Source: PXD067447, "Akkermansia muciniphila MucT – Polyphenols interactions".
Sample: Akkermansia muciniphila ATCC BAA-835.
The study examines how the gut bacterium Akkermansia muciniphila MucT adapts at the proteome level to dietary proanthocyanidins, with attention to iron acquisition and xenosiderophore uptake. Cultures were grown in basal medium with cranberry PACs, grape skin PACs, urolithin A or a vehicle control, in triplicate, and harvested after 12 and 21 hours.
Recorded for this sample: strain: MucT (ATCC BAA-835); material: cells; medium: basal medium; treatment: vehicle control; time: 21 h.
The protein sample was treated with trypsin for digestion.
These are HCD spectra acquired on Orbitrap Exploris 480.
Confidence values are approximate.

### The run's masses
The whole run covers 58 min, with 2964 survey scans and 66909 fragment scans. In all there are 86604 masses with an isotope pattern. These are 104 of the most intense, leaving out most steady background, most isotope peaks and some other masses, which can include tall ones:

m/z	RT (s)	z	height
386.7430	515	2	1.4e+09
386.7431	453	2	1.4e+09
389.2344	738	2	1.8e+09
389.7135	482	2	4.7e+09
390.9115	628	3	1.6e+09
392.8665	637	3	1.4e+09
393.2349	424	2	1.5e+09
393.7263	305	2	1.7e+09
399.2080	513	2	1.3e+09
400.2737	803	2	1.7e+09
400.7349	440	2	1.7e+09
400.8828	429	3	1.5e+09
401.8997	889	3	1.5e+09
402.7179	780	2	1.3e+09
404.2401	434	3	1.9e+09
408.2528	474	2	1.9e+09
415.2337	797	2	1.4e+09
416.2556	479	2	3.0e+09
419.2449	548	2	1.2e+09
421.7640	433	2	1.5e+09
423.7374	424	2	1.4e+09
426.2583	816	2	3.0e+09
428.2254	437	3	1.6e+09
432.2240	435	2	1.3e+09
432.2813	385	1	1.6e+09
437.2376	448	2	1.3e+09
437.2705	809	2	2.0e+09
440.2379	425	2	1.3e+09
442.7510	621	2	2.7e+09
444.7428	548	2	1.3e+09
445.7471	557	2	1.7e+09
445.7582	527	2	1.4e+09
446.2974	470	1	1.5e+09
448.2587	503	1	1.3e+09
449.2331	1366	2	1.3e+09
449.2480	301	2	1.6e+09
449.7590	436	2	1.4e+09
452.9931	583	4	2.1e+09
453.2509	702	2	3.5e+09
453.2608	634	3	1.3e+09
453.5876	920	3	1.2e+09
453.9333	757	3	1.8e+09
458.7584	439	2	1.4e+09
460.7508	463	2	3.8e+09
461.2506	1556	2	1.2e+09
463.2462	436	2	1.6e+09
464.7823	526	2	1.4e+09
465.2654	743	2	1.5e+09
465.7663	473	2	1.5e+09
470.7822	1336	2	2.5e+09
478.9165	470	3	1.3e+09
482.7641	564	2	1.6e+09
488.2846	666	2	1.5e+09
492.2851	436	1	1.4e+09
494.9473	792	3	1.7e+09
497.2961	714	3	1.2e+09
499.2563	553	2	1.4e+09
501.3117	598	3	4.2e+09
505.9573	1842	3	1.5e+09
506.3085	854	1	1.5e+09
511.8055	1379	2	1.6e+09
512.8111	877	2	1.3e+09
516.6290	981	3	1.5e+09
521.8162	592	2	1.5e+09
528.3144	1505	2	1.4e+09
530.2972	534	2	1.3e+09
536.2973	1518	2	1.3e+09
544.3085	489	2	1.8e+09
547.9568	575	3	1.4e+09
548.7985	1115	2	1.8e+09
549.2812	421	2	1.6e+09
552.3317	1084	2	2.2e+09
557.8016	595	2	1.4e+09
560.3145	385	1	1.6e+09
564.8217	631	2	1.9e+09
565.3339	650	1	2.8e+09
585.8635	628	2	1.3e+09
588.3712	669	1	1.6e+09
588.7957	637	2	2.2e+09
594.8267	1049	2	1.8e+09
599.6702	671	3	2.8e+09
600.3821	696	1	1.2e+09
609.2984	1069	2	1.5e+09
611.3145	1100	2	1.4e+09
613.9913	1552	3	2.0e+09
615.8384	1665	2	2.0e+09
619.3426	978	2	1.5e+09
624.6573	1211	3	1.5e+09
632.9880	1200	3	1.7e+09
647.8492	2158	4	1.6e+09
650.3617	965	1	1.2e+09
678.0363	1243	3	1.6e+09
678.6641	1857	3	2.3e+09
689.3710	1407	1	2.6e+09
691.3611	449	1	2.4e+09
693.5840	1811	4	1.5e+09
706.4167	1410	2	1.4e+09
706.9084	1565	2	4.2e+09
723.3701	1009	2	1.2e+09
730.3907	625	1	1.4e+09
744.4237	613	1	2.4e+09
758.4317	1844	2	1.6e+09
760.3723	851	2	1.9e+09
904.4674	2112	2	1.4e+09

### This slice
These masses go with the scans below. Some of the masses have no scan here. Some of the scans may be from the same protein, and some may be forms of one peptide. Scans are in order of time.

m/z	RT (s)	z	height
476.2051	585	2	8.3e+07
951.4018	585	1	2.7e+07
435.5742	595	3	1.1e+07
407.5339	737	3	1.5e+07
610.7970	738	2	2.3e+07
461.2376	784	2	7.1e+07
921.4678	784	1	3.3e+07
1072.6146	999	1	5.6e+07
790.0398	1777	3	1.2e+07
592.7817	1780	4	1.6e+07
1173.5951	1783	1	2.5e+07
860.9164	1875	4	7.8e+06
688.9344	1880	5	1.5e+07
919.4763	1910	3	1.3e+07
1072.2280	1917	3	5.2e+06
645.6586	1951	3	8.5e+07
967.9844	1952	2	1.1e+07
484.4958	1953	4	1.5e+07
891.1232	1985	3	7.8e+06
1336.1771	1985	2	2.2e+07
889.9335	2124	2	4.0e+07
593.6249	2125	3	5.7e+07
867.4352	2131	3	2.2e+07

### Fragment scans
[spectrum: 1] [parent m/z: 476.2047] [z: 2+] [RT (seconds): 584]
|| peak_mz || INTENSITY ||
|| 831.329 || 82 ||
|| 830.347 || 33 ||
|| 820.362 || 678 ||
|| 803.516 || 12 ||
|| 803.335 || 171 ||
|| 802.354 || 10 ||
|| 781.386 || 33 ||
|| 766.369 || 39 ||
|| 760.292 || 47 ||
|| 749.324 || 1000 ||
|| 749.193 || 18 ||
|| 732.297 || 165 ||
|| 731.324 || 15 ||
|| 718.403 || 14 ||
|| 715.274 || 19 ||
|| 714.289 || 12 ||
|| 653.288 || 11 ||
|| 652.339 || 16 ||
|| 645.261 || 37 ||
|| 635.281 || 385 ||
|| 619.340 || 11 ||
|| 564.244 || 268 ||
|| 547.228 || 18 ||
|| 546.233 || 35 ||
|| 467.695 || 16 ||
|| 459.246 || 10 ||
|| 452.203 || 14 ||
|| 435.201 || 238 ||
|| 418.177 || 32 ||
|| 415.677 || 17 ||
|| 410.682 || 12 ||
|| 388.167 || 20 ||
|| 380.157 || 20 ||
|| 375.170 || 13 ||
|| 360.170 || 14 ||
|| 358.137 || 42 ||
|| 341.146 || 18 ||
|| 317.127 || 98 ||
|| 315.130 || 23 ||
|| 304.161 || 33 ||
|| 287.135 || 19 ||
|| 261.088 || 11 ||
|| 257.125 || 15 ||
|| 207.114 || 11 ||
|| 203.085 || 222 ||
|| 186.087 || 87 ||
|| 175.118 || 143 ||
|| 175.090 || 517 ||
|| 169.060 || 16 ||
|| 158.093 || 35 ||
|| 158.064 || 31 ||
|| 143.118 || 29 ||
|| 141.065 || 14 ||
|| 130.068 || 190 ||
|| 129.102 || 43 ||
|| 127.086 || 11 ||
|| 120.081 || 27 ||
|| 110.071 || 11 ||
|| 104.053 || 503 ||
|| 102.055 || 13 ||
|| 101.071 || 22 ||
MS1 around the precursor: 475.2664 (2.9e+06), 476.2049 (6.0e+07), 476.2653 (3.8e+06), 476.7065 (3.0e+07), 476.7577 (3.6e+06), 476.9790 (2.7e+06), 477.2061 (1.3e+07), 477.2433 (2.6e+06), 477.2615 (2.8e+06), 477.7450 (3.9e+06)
First choice: MANAEMER
Conf.: confident, 99%
Source protein: Adenylosuccinate synthetase (purA, B2UPQ6)
Peak identities: {"y6": 749.324, "y7": 820.362, "a2": 175.090, "imm(M)": 104.053, "y5": 635.281, "y4": 564.244, "y3": 435.201, "b2": 203.085, "y7-NH3": 803.335, "y6-NH3": 732.297, "y1": 175.118, "b3": 317.127, "int(AN)": 186.087, "y1-NH3": 158.093, "y4-H2O": 546.233, "y2": 304.161, "y3-NH3": 418.177, "int(NAE)": 315.130, "b4": 388.167, "y2-NH3": 287.135, "prec-NH3++": 467.695, "int(ANA)": 257.125, "a4": 360.170, "y6++": 375.170, "imm(E)": 102.055, "y7++": 410.682, "int(EM)": 261.088, "y7-H2O": 802.354}

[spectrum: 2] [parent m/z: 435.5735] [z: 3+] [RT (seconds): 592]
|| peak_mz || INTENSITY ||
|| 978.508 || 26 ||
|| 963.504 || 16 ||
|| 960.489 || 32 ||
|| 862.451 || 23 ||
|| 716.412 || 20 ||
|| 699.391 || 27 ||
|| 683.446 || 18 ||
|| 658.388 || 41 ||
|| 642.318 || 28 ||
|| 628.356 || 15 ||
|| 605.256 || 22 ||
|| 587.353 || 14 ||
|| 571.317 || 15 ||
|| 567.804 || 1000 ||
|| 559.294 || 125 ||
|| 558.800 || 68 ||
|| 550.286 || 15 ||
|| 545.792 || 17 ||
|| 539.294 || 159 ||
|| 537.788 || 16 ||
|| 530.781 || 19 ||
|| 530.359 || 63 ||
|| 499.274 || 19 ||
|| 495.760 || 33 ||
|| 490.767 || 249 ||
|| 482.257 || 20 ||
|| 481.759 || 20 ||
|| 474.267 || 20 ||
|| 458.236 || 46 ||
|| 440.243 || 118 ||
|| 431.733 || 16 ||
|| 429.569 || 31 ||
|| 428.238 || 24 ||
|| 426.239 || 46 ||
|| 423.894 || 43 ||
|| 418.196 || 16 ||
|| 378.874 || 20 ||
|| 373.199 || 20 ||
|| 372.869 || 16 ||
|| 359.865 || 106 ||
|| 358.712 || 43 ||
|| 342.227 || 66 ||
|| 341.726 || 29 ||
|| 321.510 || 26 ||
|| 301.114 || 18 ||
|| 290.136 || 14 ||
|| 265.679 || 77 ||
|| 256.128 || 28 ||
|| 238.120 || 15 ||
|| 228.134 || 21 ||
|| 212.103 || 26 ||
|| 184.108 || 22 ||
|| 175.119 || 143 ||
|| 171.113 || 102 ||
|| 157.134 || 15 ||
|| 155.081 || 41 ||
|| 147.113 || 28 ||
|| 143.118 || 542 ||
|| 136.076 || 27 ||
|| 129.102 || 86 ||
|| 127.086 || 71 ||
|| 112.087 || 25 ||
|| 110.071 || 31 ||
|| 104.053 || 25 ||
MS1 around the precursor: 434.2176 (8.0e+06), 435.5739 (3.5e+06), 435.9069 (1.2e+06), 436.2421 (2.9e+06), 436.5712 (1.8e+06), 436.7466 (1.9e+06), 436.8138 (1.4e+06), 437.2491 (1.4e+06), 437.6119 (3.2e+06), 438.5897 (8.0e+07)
First choice: GIGPTYADKARR
Conf.: confident, 99%
Source protein: Adenylosuccinate synthetase (purA, B2UPQ6)
Peak identities: {"y10++": 567.804, "a2": 143.118, "y8++": 490.767, "y9++": 539.294, "y1": 175.119, "y10-NH3++": 559.294, "y7++": 440.243, "y9+++": 359.865, "b2": 171.113, "y4++": 265.679, "int(GP-CO)": 127.086, "y10-H2O++": 558.800, "b5": 426.239, "y6++": 358.712, "int(GP)": 155.081, "prec-H2O+++": 429.569, "b7-H2O": 642.318, "int(GPT)": 256.128, "imm(Y)": 136.076, "y6-NH3": 699.391, "imm(R-NH3)": 112.087, "y7-NH3": 862.451, "b3": 228.134, "y10+++": 378.874, "y8-NH3++": 482.257, "y8-H2O++": 481.759, "y6": 716.412, "y9-NH3++": 530.781, "y8-NH3": 963.504, "y7-NH3++": 431.733, "int(GPT-H2O)": 238.120, "y5-NH3": 628.356}

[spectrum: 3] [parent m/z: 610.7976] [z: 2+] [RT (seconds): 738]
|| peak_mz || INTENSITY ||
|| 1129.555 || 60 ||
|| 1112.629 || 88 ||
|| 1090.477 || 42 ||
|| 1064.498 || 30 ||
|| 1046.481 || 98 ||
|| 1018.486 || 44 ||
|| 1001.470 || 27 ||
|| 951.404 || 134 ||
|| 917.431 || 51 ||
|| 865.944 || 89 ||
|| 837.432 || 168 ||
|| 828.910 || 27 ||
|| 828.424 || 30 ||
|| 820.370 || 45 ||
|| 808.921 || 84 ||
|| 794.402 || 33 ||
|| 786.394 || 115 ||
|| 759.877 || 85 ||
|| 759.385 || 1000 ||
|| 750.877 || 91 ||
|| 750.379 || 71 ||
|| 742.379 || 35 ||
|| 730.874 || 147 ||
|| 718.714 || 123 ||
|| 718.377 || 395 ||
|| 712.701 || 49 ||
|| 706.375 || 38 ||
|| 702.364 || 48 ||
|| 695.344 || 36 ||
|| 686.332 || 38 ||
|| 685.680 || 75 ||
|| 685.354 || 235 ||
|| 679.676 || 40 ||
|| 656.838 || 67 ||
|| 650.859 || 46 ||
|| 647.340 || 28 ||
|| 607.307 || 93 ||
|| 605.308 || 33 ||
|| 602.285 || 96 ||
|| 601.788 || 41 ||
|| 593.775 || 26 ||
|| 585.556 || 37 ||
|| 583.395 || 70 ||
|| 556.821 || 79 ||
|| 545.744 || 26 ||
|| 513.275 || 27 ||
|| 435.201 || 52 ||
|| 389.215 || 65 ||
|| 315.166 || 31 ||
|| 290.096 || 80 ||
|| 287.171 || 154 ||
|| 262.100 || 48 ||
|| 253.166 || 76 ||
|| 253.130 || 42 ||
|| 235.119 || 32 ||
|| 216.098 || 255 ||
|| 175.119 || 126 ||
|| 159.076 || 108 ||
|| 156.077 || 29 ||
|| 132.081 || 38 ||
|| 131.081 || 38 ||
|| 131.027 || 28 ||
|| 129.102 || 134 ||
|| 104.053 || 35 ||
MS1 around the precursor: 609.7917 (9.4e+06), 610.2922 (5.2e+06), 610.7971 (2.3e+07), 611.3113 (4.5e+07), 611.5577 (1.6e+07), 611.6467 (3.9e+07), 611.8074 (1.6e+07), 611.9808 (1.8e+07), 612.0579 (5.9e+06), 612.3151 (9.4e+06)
Relative to scan 1, the neutral mass is about 269.19 Da heavier. Shared peaks include scan 1's y1, y3 and y7.
First choice: IRMANAEMER
Conf.: confident, 99%
Source protein: Adenylosuccinate synthetase (purA, B2UPQ6)
Peak identities: {"y8": 951.404, "y1": 175.119, "b7": 786.394, "b9": 1046.481, "prec-NH3++": 602.285, "b2-NH3": 253.166, "y3": 435.201, "b8": 917.431, "y7": 820.370, "a9": 1018.486, "y9-NH3": 1090.477, "prec-H2O++": 601.788, "imm(M)": 104.053, "y9-NH3++": 545.744}
Looks chimeric with: TGGVGGCSTPGRVWKNQK (3+, m/z 611.31): b2 159.076, b3 216.098, b4 315.166, y3 389.215, y9 1112.629

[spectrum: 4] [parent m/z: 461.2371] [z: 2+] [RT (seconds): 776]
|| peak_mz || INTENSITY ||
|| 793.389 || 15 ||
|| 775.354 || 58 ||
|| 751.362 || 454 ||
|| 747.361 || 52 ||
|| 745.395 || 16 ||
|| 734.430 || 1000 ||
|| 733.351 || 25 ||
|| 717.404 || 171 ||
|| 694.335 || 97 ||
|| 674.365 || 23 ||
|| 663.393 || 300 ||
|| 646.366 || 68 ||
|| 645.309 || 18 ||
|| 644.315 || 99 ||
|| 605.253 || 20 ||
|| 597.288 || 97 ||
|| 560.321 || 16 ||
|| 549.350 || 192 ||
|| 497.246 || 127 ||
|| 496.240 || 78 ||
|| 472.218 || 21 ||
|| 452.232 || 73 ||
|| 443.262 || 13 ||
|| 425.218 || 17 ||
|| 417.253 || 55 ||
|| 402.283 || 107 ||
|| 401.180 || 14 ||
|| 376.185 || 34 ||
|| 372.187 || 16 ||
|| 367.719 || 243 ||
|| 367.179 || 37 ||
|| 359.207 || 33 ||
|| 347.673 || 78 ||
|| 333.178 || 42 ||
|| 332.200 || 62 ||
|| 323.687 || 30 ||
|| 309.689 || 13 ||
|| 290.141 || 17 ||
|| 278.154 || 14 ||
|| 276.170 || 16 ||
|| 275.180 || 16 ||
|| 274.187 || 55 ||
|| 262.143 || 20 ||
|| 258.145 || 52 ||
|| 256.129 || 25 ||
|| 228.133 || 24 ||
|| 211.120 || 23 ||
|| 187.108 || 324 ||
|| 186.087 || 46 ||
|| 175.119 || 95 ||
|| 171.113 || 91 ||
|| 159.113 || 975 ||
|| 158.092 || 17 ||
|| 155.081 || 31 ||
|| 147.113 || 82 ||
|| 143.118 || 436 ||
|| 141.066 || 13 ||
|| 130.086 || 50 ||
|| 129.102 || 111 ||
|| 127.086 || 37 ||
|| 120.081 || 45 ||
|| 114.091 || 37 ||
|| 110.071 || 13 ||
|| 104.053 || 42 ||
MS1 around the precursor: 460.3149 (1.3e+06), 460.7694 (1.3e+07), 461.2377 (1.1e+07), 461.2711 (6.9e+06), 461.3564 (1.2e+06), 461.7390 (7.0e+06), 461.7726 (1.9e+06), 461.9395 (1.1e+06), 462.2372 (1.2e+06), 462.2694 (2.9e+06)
Compared with scan 2, the neutral mass is about 383.24 Da lighter. Recurring here: that scan's b2 and b3. Shifted by that mass, divided by the ion's charge: scan 2's y6 to 333.178 (y3 here), y9++ to 347.673 (y6++ here), y10++ to 376.185 (y7++ here).
First choice: GIGPTYADK
Conf.: confident, 99%
Source protein: Adenylosuccinate synthetase (purA, B2UPQ6)
Peak identities: {"y7": 751.362, "a2": 143.118, "y1-H2O": 129.102, "y5": 597.288, "y6": 694.335, "b2": 171.113, "y1": 147.113, "y4": 496.240, "y6++": 347.673, "prec-H2O++": 452.232, "b8": 775.354, "y1-NH3": 130.086, "y3": 333.178, "y7-H2O++": 367.179, "y7++": 376.185, "int(GPT)": 256.129, "y7-H2O": 733.351, "b3": 228.133, "y2": 262.143, "y5-H2O++": 290.141}
Looks chimeric with: SVANFKVR (2+, m/z 460.77): y1 175.119, b2 187.108, b3 258.145, y2 274.187, b4 372.187, y3 402.283, y4 549.350, y5 663.393, y6 734.430

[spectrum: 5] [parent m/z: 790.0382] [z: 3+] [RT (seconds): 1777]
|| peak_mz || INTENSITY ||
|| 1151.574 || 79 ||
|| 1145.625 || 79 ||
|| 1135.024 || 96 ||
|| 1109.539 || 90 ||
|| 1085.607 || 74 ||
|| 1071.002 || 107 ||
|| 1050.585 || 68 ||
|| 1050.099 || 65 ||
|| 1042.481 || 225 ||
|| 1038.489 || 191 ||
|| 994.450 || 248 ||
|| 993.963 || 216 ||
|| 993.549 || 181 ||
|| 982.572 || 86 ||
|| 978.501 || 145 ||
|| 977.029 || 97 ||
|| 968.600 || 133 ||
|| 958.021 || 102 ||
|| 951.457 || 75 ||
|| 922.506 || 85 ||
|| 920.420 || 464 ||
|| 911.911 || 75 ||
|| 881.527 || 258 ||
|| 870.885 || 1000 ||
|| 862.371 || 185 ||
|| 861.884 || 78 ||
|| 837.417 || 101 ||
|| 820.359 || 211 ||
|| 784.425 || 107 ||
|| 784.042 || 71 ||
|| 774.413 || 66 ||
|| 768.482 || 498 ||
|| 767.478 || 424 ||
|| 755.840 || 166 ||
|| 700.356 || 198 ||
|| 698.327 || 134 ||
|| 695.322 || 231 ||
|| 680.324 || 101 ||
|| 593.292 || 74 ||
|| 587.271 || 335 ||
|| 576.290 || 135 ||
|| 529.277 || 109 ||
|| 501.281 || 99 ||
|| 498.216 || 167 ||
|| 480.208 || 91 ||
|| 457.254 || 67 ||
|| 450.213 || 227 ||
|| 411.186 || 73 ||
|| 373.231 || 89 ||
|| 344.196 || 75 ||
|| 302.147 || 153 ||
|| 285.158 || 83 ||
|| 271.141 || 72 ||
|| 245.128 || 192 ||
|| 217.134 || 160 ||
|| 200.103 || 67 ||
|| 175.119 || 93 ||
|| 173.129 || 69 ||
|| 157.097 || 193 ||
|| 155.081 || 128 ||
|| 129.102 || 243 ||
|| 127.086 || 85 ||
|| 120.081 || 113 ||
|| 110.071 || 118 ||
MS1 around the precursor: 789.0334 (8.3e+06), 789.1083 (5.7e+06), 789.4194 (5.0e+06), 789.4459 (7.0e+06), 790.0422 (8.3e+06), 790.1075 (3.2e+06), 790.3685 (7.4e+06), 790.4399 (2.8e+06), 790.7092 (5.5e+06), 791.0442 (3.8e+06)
First choice: VGAGPFVTEDEDISNHLHSMGR
Conf.: confident, 99%
Source protein: Adenylosuccinate synthetase (purA, B2UPQ6)
Peak identities: {"y15++": 870.885, "y16++": 920.420, "y5": 587.271, "a2": 129.102, "y4": 450.213, "y18++": 1042.481, "y17++": 993.963, "y14++": 820.359, "y6": 700.356, "b2": 157.097, "int(PF)": 245.128, "y9": 1038.489, "y15-NH3++": 862.371, "y13++": 755.840, "int(PF-CO)": 217.134, "y10++": 576.290, "y12++": 698.327, "int(GP)": 155.081, "imm(H)": 110.071, "imm(F)": 120.081, "b6": 529.277, "y7": 837.417, "a6": 501.281, "y21++": 1135.024, "y1": 175.119, "int(GP-CO)": 127.086, "b4": 285.158, "y10": 1151.574, "y15-H2O++": 861.884, "int(PFV)": 344.196, "y8": 951.457, "y16-NH3++": 911.911, "prec-H2O+++": 784.042}

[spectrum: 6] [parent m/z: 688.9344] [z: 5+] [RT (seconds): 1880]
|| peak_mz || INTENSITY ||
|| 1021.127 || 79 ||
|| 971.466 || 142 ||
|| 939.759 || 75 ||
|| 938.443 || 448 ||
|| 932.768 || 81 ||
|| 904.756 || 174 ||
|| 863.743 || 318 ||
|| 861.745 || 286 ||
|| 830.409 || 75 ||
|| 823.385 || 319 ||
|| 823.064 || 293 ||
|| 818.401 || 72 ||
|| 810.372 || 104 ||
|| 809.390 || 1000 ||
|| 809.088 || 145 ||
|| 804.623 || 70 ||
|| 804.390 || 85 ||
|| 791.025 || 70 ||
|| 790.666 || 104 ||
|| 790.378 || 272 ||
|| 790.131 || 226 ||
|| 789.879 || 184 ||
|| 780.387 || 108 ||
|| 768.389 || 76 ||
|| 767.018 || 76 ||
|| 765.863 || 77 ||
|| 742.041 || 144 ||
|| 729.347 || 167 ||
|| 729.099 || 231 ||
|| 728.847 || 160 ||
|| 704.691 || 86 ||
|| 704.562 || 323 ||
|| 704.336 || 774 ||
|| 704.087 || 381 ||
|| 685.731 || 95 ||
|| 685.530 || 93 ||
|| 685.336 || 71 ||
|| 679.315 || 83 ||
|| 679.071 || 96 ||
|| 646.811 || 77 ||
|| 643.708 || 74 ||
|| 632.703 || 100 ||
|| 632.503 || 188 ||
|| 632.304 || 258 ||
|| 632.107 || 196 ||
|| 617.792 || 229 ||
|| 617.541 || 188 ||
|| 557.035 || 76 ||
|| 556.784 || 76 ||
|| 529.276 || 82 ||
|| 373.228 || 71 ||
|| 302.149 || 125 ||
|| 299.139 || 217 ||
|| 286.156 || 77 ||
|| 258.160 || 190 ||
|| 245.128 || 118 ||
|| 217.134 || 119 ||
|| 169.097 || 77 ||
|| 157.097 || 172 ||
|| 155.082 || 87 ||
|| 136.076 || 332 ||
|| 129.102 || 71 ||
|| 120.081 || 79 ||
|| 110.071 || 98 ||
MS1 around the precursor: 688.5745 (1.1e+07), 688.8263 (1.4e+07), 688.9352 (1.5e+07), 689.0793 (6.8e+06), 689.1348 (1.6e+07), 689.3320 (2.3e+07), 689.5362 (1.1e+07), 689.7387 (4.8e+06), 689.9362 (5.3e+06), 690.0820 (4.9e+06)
First choice: VGAGPFVTEDEDISNHLHSMGREFGATTGRPR
Conf.: fairly confident, 90%
Source protein: Adenylosuccinate synthetase (purA, B2UPQ6)
Peak identities: {"y19+++": 704.336, "y25+++": 938.443, "y22+++": 823.385, "y23+++": 861.745, "y24+++": 904.756, "b2": 157.097, "y20+++": 742.041, "y26+++": 971.466, "int(GPF)": 302.149, "y21+++": 780.387, "imm(H)": 110.071, "prec-NH3^5 isotope": 685.731, "prec-NH3^5": 685.530, "b6": 529.276, "imm(F)": 120.081, "y15++": 830.409, "a2": 129.102, "prec-H2O^5": 685.336}

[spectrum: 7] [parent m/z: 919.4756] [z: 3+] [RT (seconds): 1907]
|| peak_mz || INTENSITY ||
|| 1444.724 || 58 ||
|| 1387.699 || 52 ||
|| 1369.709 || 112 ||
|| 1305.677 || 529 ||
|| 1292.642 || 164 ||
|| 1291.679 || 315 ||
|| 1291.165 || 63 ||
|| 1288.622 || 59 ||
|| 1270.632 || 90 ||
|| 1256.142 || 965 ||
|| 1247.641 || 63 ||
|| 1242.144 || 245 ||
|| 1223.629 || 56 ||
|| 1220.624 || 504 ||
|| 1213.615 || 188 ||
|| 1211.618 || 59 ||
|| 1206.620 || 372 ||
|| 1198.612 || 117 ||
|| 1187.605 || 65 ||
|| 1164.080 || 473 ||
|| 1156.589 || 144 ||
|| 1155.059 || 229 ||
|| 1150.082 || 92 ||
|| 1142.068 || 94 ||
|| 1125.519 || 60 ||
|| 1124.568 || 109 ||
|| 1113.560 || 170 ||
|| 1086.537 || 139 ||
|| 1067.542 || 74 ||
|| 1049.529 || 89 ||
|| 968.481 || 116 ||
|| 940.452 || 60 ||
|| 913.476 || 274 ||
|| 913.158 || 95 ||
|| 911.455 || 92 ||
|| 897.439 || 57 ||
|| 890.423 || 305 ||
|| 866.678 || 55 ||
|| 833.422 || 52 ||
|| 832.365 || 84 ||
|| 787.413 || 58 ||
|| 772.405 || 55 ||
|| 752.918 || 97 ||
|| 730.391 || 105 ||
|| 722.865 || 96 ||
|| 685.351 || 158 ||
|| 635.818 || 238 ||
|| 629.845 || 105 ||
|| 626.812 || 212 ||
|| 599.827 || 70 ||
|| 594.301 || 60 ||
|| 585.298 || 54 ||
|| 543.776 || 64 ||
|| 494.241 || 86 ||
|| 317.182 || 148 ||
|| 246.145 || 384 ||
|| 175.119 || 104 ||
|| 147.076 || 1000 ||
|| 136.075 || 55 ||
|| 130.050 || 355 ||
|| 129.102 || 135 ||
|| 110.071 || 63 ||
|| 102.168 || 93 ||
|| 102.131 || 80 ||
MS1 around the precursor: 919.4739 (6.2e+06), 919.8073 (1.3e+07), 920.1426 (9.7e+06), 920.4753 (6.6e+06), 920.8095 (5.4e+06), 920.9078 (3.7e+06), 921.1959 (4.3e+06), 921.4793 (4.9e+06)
First choice: RMSELIGCPVTTVGVGPDREQTIAVQ
Conf.: confident, 99%
Source protein: Adenylosuccinate synthetase (purA, B2UPQ6)
Peak identities: {"y1": 147.076, "b24++": 1256.142, "b25++": 1305.677, "b23++": 1220.624, "b22++": 1164.080, "y2": 246.145, "y1-NH3": 130.050, "b8": 890.423, "prec-H2O+++": 913.476, "b12-H2O++": 635.818, "b22-H2O++": 1155.059, "y11": 1213.615, "b21++": 1113.560, "y13++": 685.351, "y3": 317.182, "y10": 1156.589, "b10": 1086.537, "y13": 1369.709, "b6": 730.391, "b14++": 722.865, "b12-H2O": 1270.632, "b20++": 1049.529, "b9++": 494.241, "b11": 1187.605, "b10++": 543.776, "b24-NH3++": 1247.641, "b11++": 594.301, "b12": 1288.622, "b23-H2O++": 1211.618, "b14": 1444.724, "b7": 787.413, "b15++": 772.405, "b11-H2O++": 585.298, "b13": 1387.699}

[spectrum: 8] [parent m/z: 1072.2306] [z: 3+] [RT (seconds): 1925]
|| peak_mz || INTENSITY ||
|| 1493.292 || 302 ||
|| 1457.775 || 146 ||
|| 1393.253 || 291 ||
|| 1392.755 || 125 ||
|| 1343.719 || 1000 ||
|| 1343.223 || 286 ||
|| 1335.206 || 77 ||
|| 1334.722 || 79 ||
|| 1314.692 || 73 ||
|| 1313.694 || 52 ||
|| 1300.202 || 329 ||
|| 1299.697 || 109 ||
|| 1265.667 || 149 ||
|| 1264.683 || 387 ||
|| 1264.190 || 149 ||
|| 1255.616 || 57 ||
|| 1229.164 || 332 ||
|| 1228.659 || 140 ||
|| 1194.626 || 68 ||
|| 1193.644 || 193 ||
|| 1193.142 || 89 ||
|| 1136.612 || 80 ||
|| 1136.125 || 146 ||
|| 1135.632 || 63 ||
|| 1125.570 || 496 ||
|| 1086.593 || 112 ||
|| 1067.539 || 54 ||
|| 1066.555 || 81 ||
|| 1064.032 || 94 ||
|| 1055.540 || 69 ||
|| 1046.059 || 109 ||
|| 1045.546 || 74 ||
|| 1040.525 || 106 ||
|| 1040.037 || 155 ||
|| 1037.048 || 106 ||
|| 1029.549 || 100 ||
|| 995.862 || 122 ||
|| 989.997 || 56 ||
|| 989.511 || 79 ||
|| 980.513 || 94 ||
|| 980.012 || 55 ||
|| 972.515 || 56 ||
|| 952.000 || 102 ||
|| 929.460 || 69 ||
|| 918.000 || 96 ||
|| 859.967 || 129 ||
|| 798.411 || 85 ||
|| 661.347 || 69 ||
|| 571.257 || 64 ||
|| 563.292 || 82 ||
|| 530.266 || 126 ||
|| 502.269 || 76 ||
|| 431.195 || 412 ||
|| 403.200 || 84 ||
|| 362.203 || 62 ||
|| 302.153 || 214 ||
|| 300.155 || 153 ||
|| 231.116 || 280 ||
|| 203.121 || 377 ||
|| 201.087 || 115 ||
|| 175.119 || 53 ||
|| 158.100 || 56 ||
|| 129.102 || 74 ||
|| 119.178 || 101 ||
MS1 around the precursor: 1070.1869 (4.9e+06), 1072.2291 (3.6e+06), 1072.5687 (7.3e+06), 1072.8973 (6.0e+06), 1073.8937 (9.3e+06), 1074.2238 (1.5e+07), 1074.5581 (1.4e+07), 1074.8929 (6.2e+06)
First choice: MVAEVSAAADVLRPHITNTIPVMHEAVASGK
Conf.: confident, 99%
Source protein: Adenylosuccinate synthetase (purA, B2UPQ6)
Peak identities: {"y11": 1125.570, "b4": 431.195, "y24++ isotope": 1264.683, "a2": 203.121, "y23++ isotope": 1229.164, "y25++ isotope": 1300.202, "y27++ isotope": 1393.253, "y26++": 1343.223, "b2": 231.116, "b3": 302.153, "y22++ isotope": 1193.644, "int(VAE)": 300.155, "y24++": 1264.190, "y21++ isotope": 1136.125, "y23++": 1228.659, "b5": 530.266, "y27++": 1392.755, "int(AE)": 201.087, "y25++": 1299.697, "b20-NH3++": 1037.048, "y19++": 1029.549, "b19-NH3++": 980.513, "y22++": 1193.142, "y8": 798.411, "a4": 403.200, "y11++": 563.292, "prec-NH3+++": 1066.555, "y26-NH3++": 1334.722, "a5": 502.269, "y1-H2O": 129.102, "b20++": 1045.546, "b13 isotope": 1314.692, "y7": 661.347, "y9": 929.460, "y21++": 1135.632, "y4": 362.203, "b19-H2O++": 980.012, "b13": 1313.694}

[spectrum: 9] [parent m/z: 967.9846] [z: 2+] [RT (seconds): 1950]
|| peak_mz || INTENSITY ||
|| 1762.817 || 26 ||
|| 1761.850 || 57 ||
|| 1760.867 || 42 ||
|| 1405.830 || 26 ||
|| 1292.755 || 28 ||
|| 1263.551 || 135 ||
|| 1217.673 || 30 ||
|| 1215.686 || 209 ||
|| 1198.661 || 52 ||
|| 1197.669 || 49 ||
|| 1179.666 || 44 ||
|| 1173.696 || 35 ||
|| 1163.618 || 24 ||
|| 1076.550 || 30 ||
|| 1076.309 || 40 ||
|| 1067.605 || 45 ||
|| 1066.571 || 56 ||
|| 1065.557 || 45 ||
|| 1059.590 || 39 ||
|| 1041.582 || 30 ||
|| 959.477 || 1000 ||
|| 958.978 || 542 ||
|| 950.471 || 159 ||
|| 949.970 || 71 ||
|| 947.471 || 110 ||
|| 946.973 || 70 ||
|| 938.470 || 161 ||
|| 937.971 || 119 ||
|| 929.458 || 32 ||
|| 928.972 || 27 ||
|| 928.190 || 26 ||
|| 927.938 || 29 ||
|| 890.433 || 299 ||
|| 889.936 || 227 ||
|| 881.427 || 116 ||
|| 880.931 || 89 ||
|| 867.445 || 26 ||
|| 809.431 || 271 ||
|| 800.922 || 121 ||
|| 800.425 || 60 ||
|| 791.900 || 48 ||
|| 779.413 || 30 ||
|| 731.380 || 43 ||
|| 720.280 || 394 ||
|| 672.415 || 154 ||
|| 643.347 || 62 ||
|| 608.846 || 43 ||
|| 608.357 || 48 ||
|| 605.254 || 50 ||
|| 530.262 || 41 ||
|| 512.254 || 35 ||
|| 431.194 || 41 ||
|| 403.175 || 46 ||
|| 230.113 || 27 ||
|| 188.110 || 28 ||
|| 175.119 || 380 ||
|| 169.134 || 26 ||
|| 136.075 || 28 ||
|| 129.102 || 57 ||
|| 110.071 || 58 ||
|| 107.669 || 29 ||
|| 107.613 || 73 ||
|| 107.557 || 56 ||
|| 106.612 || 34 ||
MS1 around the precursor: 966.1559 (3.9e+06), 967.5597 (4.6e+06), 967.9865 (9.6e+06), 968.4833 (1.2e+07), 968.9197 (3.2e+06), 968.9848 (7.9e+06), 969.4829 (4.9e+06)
First choice: MADMRDPAIFDEVLRR
Conf.: fairly confident, 90%
Source protein: Adenylosuccinate synthetase (purA, B2UPQ6)
Peak identities: {"prec-NH3++": 959.477, "prec-H2O++": 958.978, "b6": 720.280, "y1": 175.119, "y13++": 809.431, "y10": 1215.686, "y5": 672.415, "b11": 1263.551, "y13-NH3++": 800.922, "b15++ isotope": 881.427, "b15++": 880.931, "y13-H2O++": 800.425, "y10-NH3": 1198.661, "b5": 605.254, "y10-H2O": 1197.669, "int(DMR)": 403.175}

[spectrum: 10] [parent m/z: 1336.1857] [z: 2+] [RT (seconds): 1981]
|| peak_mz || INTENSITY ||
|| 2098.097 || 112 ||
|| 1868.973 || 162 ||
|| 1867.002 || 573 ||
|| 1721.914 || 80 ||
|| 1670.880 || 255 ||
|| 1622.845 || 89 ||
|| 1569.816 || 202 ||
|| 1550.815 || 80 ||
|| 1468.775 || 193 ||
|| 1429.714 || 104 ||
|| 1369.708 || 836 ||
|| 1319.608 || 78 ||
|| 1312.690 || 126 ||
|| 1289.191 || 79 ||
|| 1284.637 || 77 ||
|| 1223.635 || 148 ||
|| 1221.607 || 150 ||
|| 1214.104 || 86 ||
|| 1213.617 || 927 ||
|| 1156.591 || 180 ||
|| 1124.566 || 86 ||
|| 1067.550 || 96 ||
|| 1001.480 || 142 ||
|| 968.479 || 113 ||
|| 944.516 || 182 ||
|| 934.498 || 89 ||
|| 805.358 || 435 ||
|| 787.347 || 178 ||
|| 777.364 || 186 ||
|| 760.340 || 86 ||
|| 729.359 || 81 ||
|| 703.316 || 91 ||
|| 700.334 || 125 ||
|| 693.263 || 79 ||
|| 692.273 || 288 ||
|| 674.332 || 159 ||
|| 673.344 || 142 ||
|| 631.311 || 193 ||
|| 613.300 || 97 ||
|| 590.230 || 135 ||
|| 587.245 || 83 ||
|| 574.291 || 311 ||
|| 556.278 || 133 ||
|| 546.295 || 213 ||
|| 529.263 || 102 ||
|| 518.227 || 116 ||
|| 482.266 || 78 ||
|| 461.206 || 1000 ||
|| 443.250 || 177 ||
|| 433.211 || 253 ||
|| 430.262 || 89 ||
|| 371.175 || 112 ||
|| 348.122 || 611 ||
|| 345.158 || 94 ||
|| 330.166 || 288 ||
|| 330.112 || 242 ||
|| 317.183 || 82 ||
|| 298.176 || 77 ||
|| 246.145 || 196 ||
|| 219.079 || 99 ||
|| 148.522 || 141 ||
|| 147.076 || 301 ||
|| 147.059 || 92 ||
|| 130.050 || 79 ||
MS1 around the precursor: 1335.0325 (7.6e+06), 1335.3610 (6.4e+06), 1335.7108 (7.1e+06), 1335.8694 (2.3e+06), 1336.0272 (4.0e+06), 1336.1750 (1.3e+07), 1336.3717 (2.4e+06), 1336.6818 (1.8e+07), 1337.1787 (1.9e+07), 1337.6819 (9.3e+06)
Against scan 7, this peptide measures about 85.05 Da lighter. Shared peaks include that scan's y1, y2, y3, y10, y11 and y13. Shifted by that mass: scan 7's b8 to 805.358 (b7 here), b10 to 1001.480 (b9 here).
First choice: MSELIGC(+71.04)PVTTVGVGPDREQTIAVQ
Conf.: fairly confident, 90%
Source protein: Adenylosuccinate synthetase (purA, B2UPQ6)
Peak identities: {"b4": 461.206, "y11": 1213.617, "y13": 1369.708, "b3": 348.122, "y18": 1867.002, "b7": 805.358, "b5": 574.291, "y1": 147.076, "int(SEL)": 330.166, "y16": 1670.880, "a4": 433.211, "b3-H2O": 330.112, "a5": 546.295, "y15": 1569.816, "y2": 246.145, "y14": 1468.775, "b6": 631.311, "a7": 777.364, "y8": 944.516, "y10": 1156.591, "b7-H2O": 787.347, "int(SELI)": 443.250, "b9": 1001.480, "b5-H2O": 556.278, "y12": 1312.690, "int(C(+71.04)PV)": 371.175, "b2": 219.079, "b6-H2O": 613.300, "int(IGC(+71.04))": 345.158, "y4": 430.262, "y3": 317.183, "y1-NH3": 130.050, "b12-H2O": 1284.637, "int(PVT)": 298.176}

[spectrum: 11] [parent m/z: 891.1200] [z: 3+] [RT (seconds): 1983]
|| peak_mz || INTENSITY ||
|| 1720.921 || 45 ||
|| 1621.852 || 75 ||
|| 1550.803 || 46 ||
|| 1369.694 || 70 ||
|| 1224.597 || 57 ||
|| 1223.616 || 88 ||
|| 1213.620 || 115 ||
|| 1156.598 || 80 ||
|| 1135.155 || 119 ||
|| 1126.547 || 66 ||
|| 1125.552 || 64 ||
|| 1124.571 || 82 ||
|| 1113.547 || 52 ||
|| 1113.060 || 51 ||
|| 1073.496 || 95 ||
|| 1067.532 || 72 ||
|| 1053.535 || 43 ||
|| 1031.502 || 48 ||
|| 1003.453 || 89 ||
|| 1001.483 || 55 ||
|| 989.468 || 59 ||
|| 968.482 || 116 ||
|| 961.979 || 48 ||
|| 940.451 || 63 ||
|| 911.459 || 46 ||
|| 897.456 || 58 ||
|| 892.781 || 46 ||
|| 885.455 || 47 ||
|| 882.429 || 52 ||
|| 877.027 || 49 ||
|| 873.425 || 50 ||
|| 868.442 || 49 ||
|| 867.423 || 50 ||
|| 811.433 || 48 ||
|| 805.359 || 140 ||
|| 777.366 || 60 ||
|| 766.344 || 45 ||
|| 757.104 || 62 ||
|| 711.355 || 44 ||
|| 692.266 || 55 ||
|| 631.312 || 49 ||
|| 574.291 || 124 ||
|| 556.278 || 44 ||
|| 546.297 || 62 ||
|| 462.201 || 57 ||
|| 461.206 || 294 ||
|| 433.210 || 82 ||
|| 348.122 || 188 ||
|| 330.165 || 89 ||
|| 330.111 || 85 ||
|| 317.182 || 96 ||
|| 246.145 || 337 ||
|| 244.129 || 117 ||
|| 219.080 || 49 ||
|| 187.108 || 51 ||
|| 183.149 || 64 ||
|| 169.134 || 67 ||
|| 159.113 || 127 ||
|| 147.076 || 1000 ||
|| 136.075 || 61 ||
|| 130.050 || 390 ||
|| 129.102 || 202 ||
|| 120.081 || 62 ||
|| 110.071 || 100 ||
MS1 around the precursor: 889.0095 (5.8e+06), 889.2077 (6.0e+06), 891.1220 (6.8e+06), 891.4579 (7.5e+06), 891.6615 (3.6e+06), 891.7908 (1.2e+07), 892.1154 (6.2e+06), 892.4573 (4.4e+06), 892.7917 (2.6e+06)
Same neutral mass as scan 10, in a different charge state and at about the same time. The peaks in common include scan 10's b7, b9, y1, y2, y3, y10, y11 and y13.
First choice: MSELIGC(+71.04)PVTTVGVGPDREQTIAVQ
Conf.: fairly confident, 90%
Source protein: Adenylosuccinate synthetase (purA, B2UPQ6)
Peak identities: {"y1": 147.076, "y1-NH3": 130.050, "y2": 246.145, "b4": 461.206, "b3": 348.122, "b7": 805.359, "b5": 574.291, "y11": 1213.620, "y3": 317.182, "int(SEL)": 330.165, "b3-H2O": 330.111, "a4": 433.210, "y10": 1156.598, "y13": 1369.694, "a5": 546.297, "a7": 777.366, "b9": 1001.483, "b6": 631.312, "b2": 219.080, "b5-H2O": 556.278}

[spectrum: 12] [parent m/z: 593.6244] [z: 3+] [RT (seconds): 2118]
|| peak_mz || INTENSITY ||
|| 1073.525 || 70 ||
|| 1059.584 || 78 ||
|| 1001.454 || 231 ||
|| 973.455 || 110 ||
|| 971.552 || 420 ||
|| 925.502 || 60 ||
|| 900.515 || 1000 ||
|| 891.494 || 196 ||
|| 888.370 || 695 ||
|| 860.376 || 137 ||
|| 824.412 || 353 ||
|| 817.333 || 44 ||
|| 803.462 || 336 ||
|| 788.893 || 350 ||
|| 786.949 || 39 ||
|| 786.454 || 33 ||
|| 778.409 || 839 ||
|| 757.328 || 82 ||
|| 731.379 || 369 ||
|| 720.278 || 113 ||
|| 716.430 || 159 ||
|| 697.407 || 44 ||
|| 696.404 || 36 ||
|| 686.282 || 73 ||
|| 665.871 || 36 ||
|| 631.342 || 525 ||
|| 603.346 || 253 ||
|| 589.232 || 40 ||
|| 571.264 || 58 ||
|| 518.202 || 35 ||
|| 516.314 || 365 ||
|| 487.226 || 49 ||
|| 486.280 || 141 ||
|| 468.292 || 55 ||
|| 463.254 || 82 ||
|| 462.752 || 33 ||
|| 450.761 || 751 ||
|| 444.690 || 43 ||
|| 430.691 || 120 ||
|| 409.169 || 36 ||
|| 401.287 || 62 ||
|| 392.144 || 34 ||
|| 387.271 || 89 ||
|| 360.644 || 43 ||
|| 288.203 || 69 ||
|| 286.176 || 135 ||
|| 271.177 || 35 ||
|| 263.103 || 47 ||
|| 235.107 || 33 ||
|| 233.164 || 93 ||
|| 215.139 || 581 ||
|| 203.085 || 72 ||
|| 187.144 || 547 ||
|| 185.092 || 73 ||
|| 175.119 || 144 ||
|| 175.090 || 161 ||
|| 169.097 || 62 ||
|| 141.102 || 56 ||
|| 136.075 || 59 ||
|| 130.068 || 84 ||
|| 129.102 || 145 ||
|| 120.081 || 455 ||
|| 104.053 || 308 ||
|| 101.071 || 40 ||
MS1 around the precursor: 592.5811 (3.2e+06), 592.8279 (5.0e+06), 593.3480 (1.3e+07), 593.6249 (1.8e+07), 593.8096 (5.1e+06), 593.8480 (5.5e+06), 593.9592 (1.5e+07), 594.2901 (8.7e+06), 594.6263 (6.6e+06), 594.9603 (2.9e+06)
Compared with scan 9, the neutral mass is about 156.10 Da lighter. Shared peaks include scan 9's b6 and y1. Shifted by that mass, divided by the ion's charge: scan 9's y5 to 516.314 (y4 here), y10 to 1059.584 (y9 here), y13++ to 731.379 (y12++ here).
First choice: MADMRDPAIFDEVLR
Conf.: confident, 99%
Source protein: Adenylosuccinate synthetase (purA, B2UPQ6)
Peak identities: {"y6": 778.409, "b8": 888.370, "y5": 631.342, "imm(F)": 120.081, "y12++": 731.379, "y4": 516.314, "y14++": 824.412, "y13++": 788.893, "imm(M)": 104.053, "b9": 1001.454, "y7": 891.494, "a2": 175.090, "y1": 175.119, "a8": 860.376, "b6": 720.278, "a9": 973.455, "y3": 387.271, "y9": 1059.584, "b2": 203.085, "y2": 288.203, "int(PA)": 169.097, "int(PA-CO)": 141.102, "int(FD)": 263.103, "b7": 817.333, "b6++": 360.644, "b8++": 444.690, "b7++": 409.169, "y2-NH3": 271.177, "int(DMRD)": 518.202, "int(FDE)": 392.144, "int(FD-CO)": 235.107}
Looks chimeric with: TLAPSISDILR (2+, m/z 593.35): b2 215.139, b3 286.176, y3 401.287, y5 603.346, y6 716.430, y7 803.462, y8 900.515, y9 971.552

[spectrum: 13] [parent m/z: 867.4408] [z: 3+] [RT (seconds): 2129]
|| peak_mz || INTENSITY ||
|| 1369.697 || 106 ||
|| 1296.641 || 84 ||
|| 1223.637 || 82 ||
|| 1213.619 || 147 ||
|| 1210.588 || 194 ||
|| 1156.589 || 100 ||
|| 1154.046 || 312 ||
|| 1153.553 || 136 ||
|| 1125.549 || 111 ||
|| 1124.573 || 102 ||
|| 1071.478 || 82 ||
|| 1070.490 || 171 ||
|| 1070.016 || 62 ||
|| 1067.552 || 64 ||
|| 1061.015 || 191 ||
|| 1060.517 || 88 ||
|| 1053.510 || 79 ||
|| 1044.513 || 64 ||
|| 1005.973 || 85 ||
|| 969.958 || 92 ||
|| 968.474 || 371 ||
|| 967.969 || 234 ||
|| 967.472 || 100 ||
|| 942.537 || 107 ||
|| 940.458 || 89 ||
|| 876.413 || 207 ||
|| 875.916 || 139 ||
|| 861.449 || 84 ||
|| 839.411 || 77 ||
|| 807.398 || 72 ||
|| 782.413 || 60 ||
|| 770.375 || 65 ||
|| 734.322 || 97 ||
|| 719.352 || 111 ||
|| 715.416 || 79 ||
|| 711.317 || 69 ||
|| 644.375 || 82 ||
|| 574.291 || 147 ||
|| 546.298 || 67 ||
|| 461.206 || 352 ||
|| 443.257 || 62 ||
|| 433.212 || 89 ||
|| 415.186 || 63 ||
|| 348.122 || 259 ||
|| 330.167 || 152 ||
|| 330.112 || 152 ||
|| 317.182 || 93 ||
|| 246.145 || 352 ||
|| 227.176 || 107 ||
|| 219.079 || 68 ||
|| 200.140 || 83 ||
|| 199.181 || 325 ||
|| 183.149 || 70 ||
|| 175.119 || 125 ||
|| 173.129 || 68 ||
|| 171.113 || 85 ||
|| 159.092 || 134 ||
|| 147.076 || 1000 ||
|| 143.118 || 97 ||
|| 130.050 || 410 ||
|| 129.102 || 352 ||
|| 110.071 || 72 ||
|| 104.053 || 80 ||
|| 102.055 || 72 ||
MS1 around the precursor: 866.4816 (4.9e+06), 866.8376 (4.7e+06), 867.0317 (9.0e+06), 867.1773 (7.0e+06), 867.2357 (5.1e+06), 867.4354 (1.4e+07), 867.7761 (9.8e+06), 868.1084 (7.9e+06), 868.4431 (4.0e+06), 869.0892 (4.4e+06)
Compared with scan 11, this peptide measures about 71.04 Da lighter. Shared peaks include scan 11's b4, b5, y1, y2, y3, y10, y11 and y13. Shifted by that mass: that scan's b7 to 734.322.
First choice: MSELIGCPVTTVGVGPDREQTIAVQ
Conf.: fairly confident, 90%
Source protein: Adenylosuccinate synthetase (purA, B2UPQ6)
Peak identities: {"y1": 147.076, "y1-NH3": 130.050, "y2": 246.145, "b4": 461.206, "b3": 348.122, "b3-H2O": 330.112, "int(SEL)": 330.167, "b5": 574.291, "y11": 1213.619, "y13": 1369.697, "y10": 1156.589, "b7": 734.322, "y3": 317.182, "a4": 433.212, "imm(M)": 104.053, "imm(E)": 102.055, "b2": 219.079, "a5": 546.298}

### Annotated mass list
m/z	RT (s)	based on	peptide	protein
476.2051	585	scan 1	MANAEMER	purA
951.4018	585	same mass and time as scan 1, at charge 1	MANAEMER	purA
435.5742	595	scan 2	GIGPTYADKARR	purA
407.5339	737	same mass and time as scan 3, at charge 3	IRMANAEMER	purA
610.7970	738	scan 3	IRMANAEMER	purA
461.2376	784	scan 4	GIGPTYADK	purA
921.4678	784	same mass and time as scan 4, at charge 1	GIGPTYADK	purA
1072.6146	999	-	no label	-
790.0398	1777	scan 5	VGAGPFVTEDEDISNHLHSMGR	purA
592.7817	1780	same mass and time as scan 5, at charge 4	VGAGPFVTEDEDISNHLHSMGR	purA
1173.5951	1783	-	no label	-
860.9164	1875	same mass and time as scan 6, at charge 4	VGAGPFVTEDEDISNHLHSMGREFGATTGRPR	purA
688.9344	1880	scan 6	VGAGPFVTEDEDISNHLHSMGREFGATTGRPR	purA
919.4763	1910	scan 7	RMSELIGCPVTTVGVGPDREQTIAVQ	purA
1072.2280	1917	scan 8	MVAEVSAAADVLRPHITNTIPVMHEAVASGK	purA
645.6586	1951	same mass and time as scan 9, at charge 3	MADMRDPAIFDEVLRR	purA
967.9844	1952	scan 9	MADMRDPAIFDEVLRR	purA
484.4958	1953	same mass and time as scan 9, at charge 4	MADMRDPAIFDEVLRR	purA
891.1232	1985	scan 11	MSELIGC(+71.04)PVTTVGVGPDREQTIAVQ	purA
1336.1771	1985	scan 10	MSELIGC(+71.04)PVTTVGVGPDREQTIAVQ	purA
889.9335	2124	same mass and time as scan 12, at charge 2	MADMRDPAIFDEVLR	purA
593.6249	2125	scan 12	MADMRDPAIFDEVLR	purA
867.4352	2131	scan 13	MSELIGCPVTTVGVGPDREQTIAVQ	purA

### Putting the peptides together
- Scans 1, 2, 3, 4, 5, 6, 7, 8, 9, 10, 11, 12 and 13: 11 peptides of Adenylosuccinate synthetase (purA, B2UPQ6). These scans cover residues 132-143, 148-163, 165-174, 185-215, 272-303 and 398-423 of its 423 residues.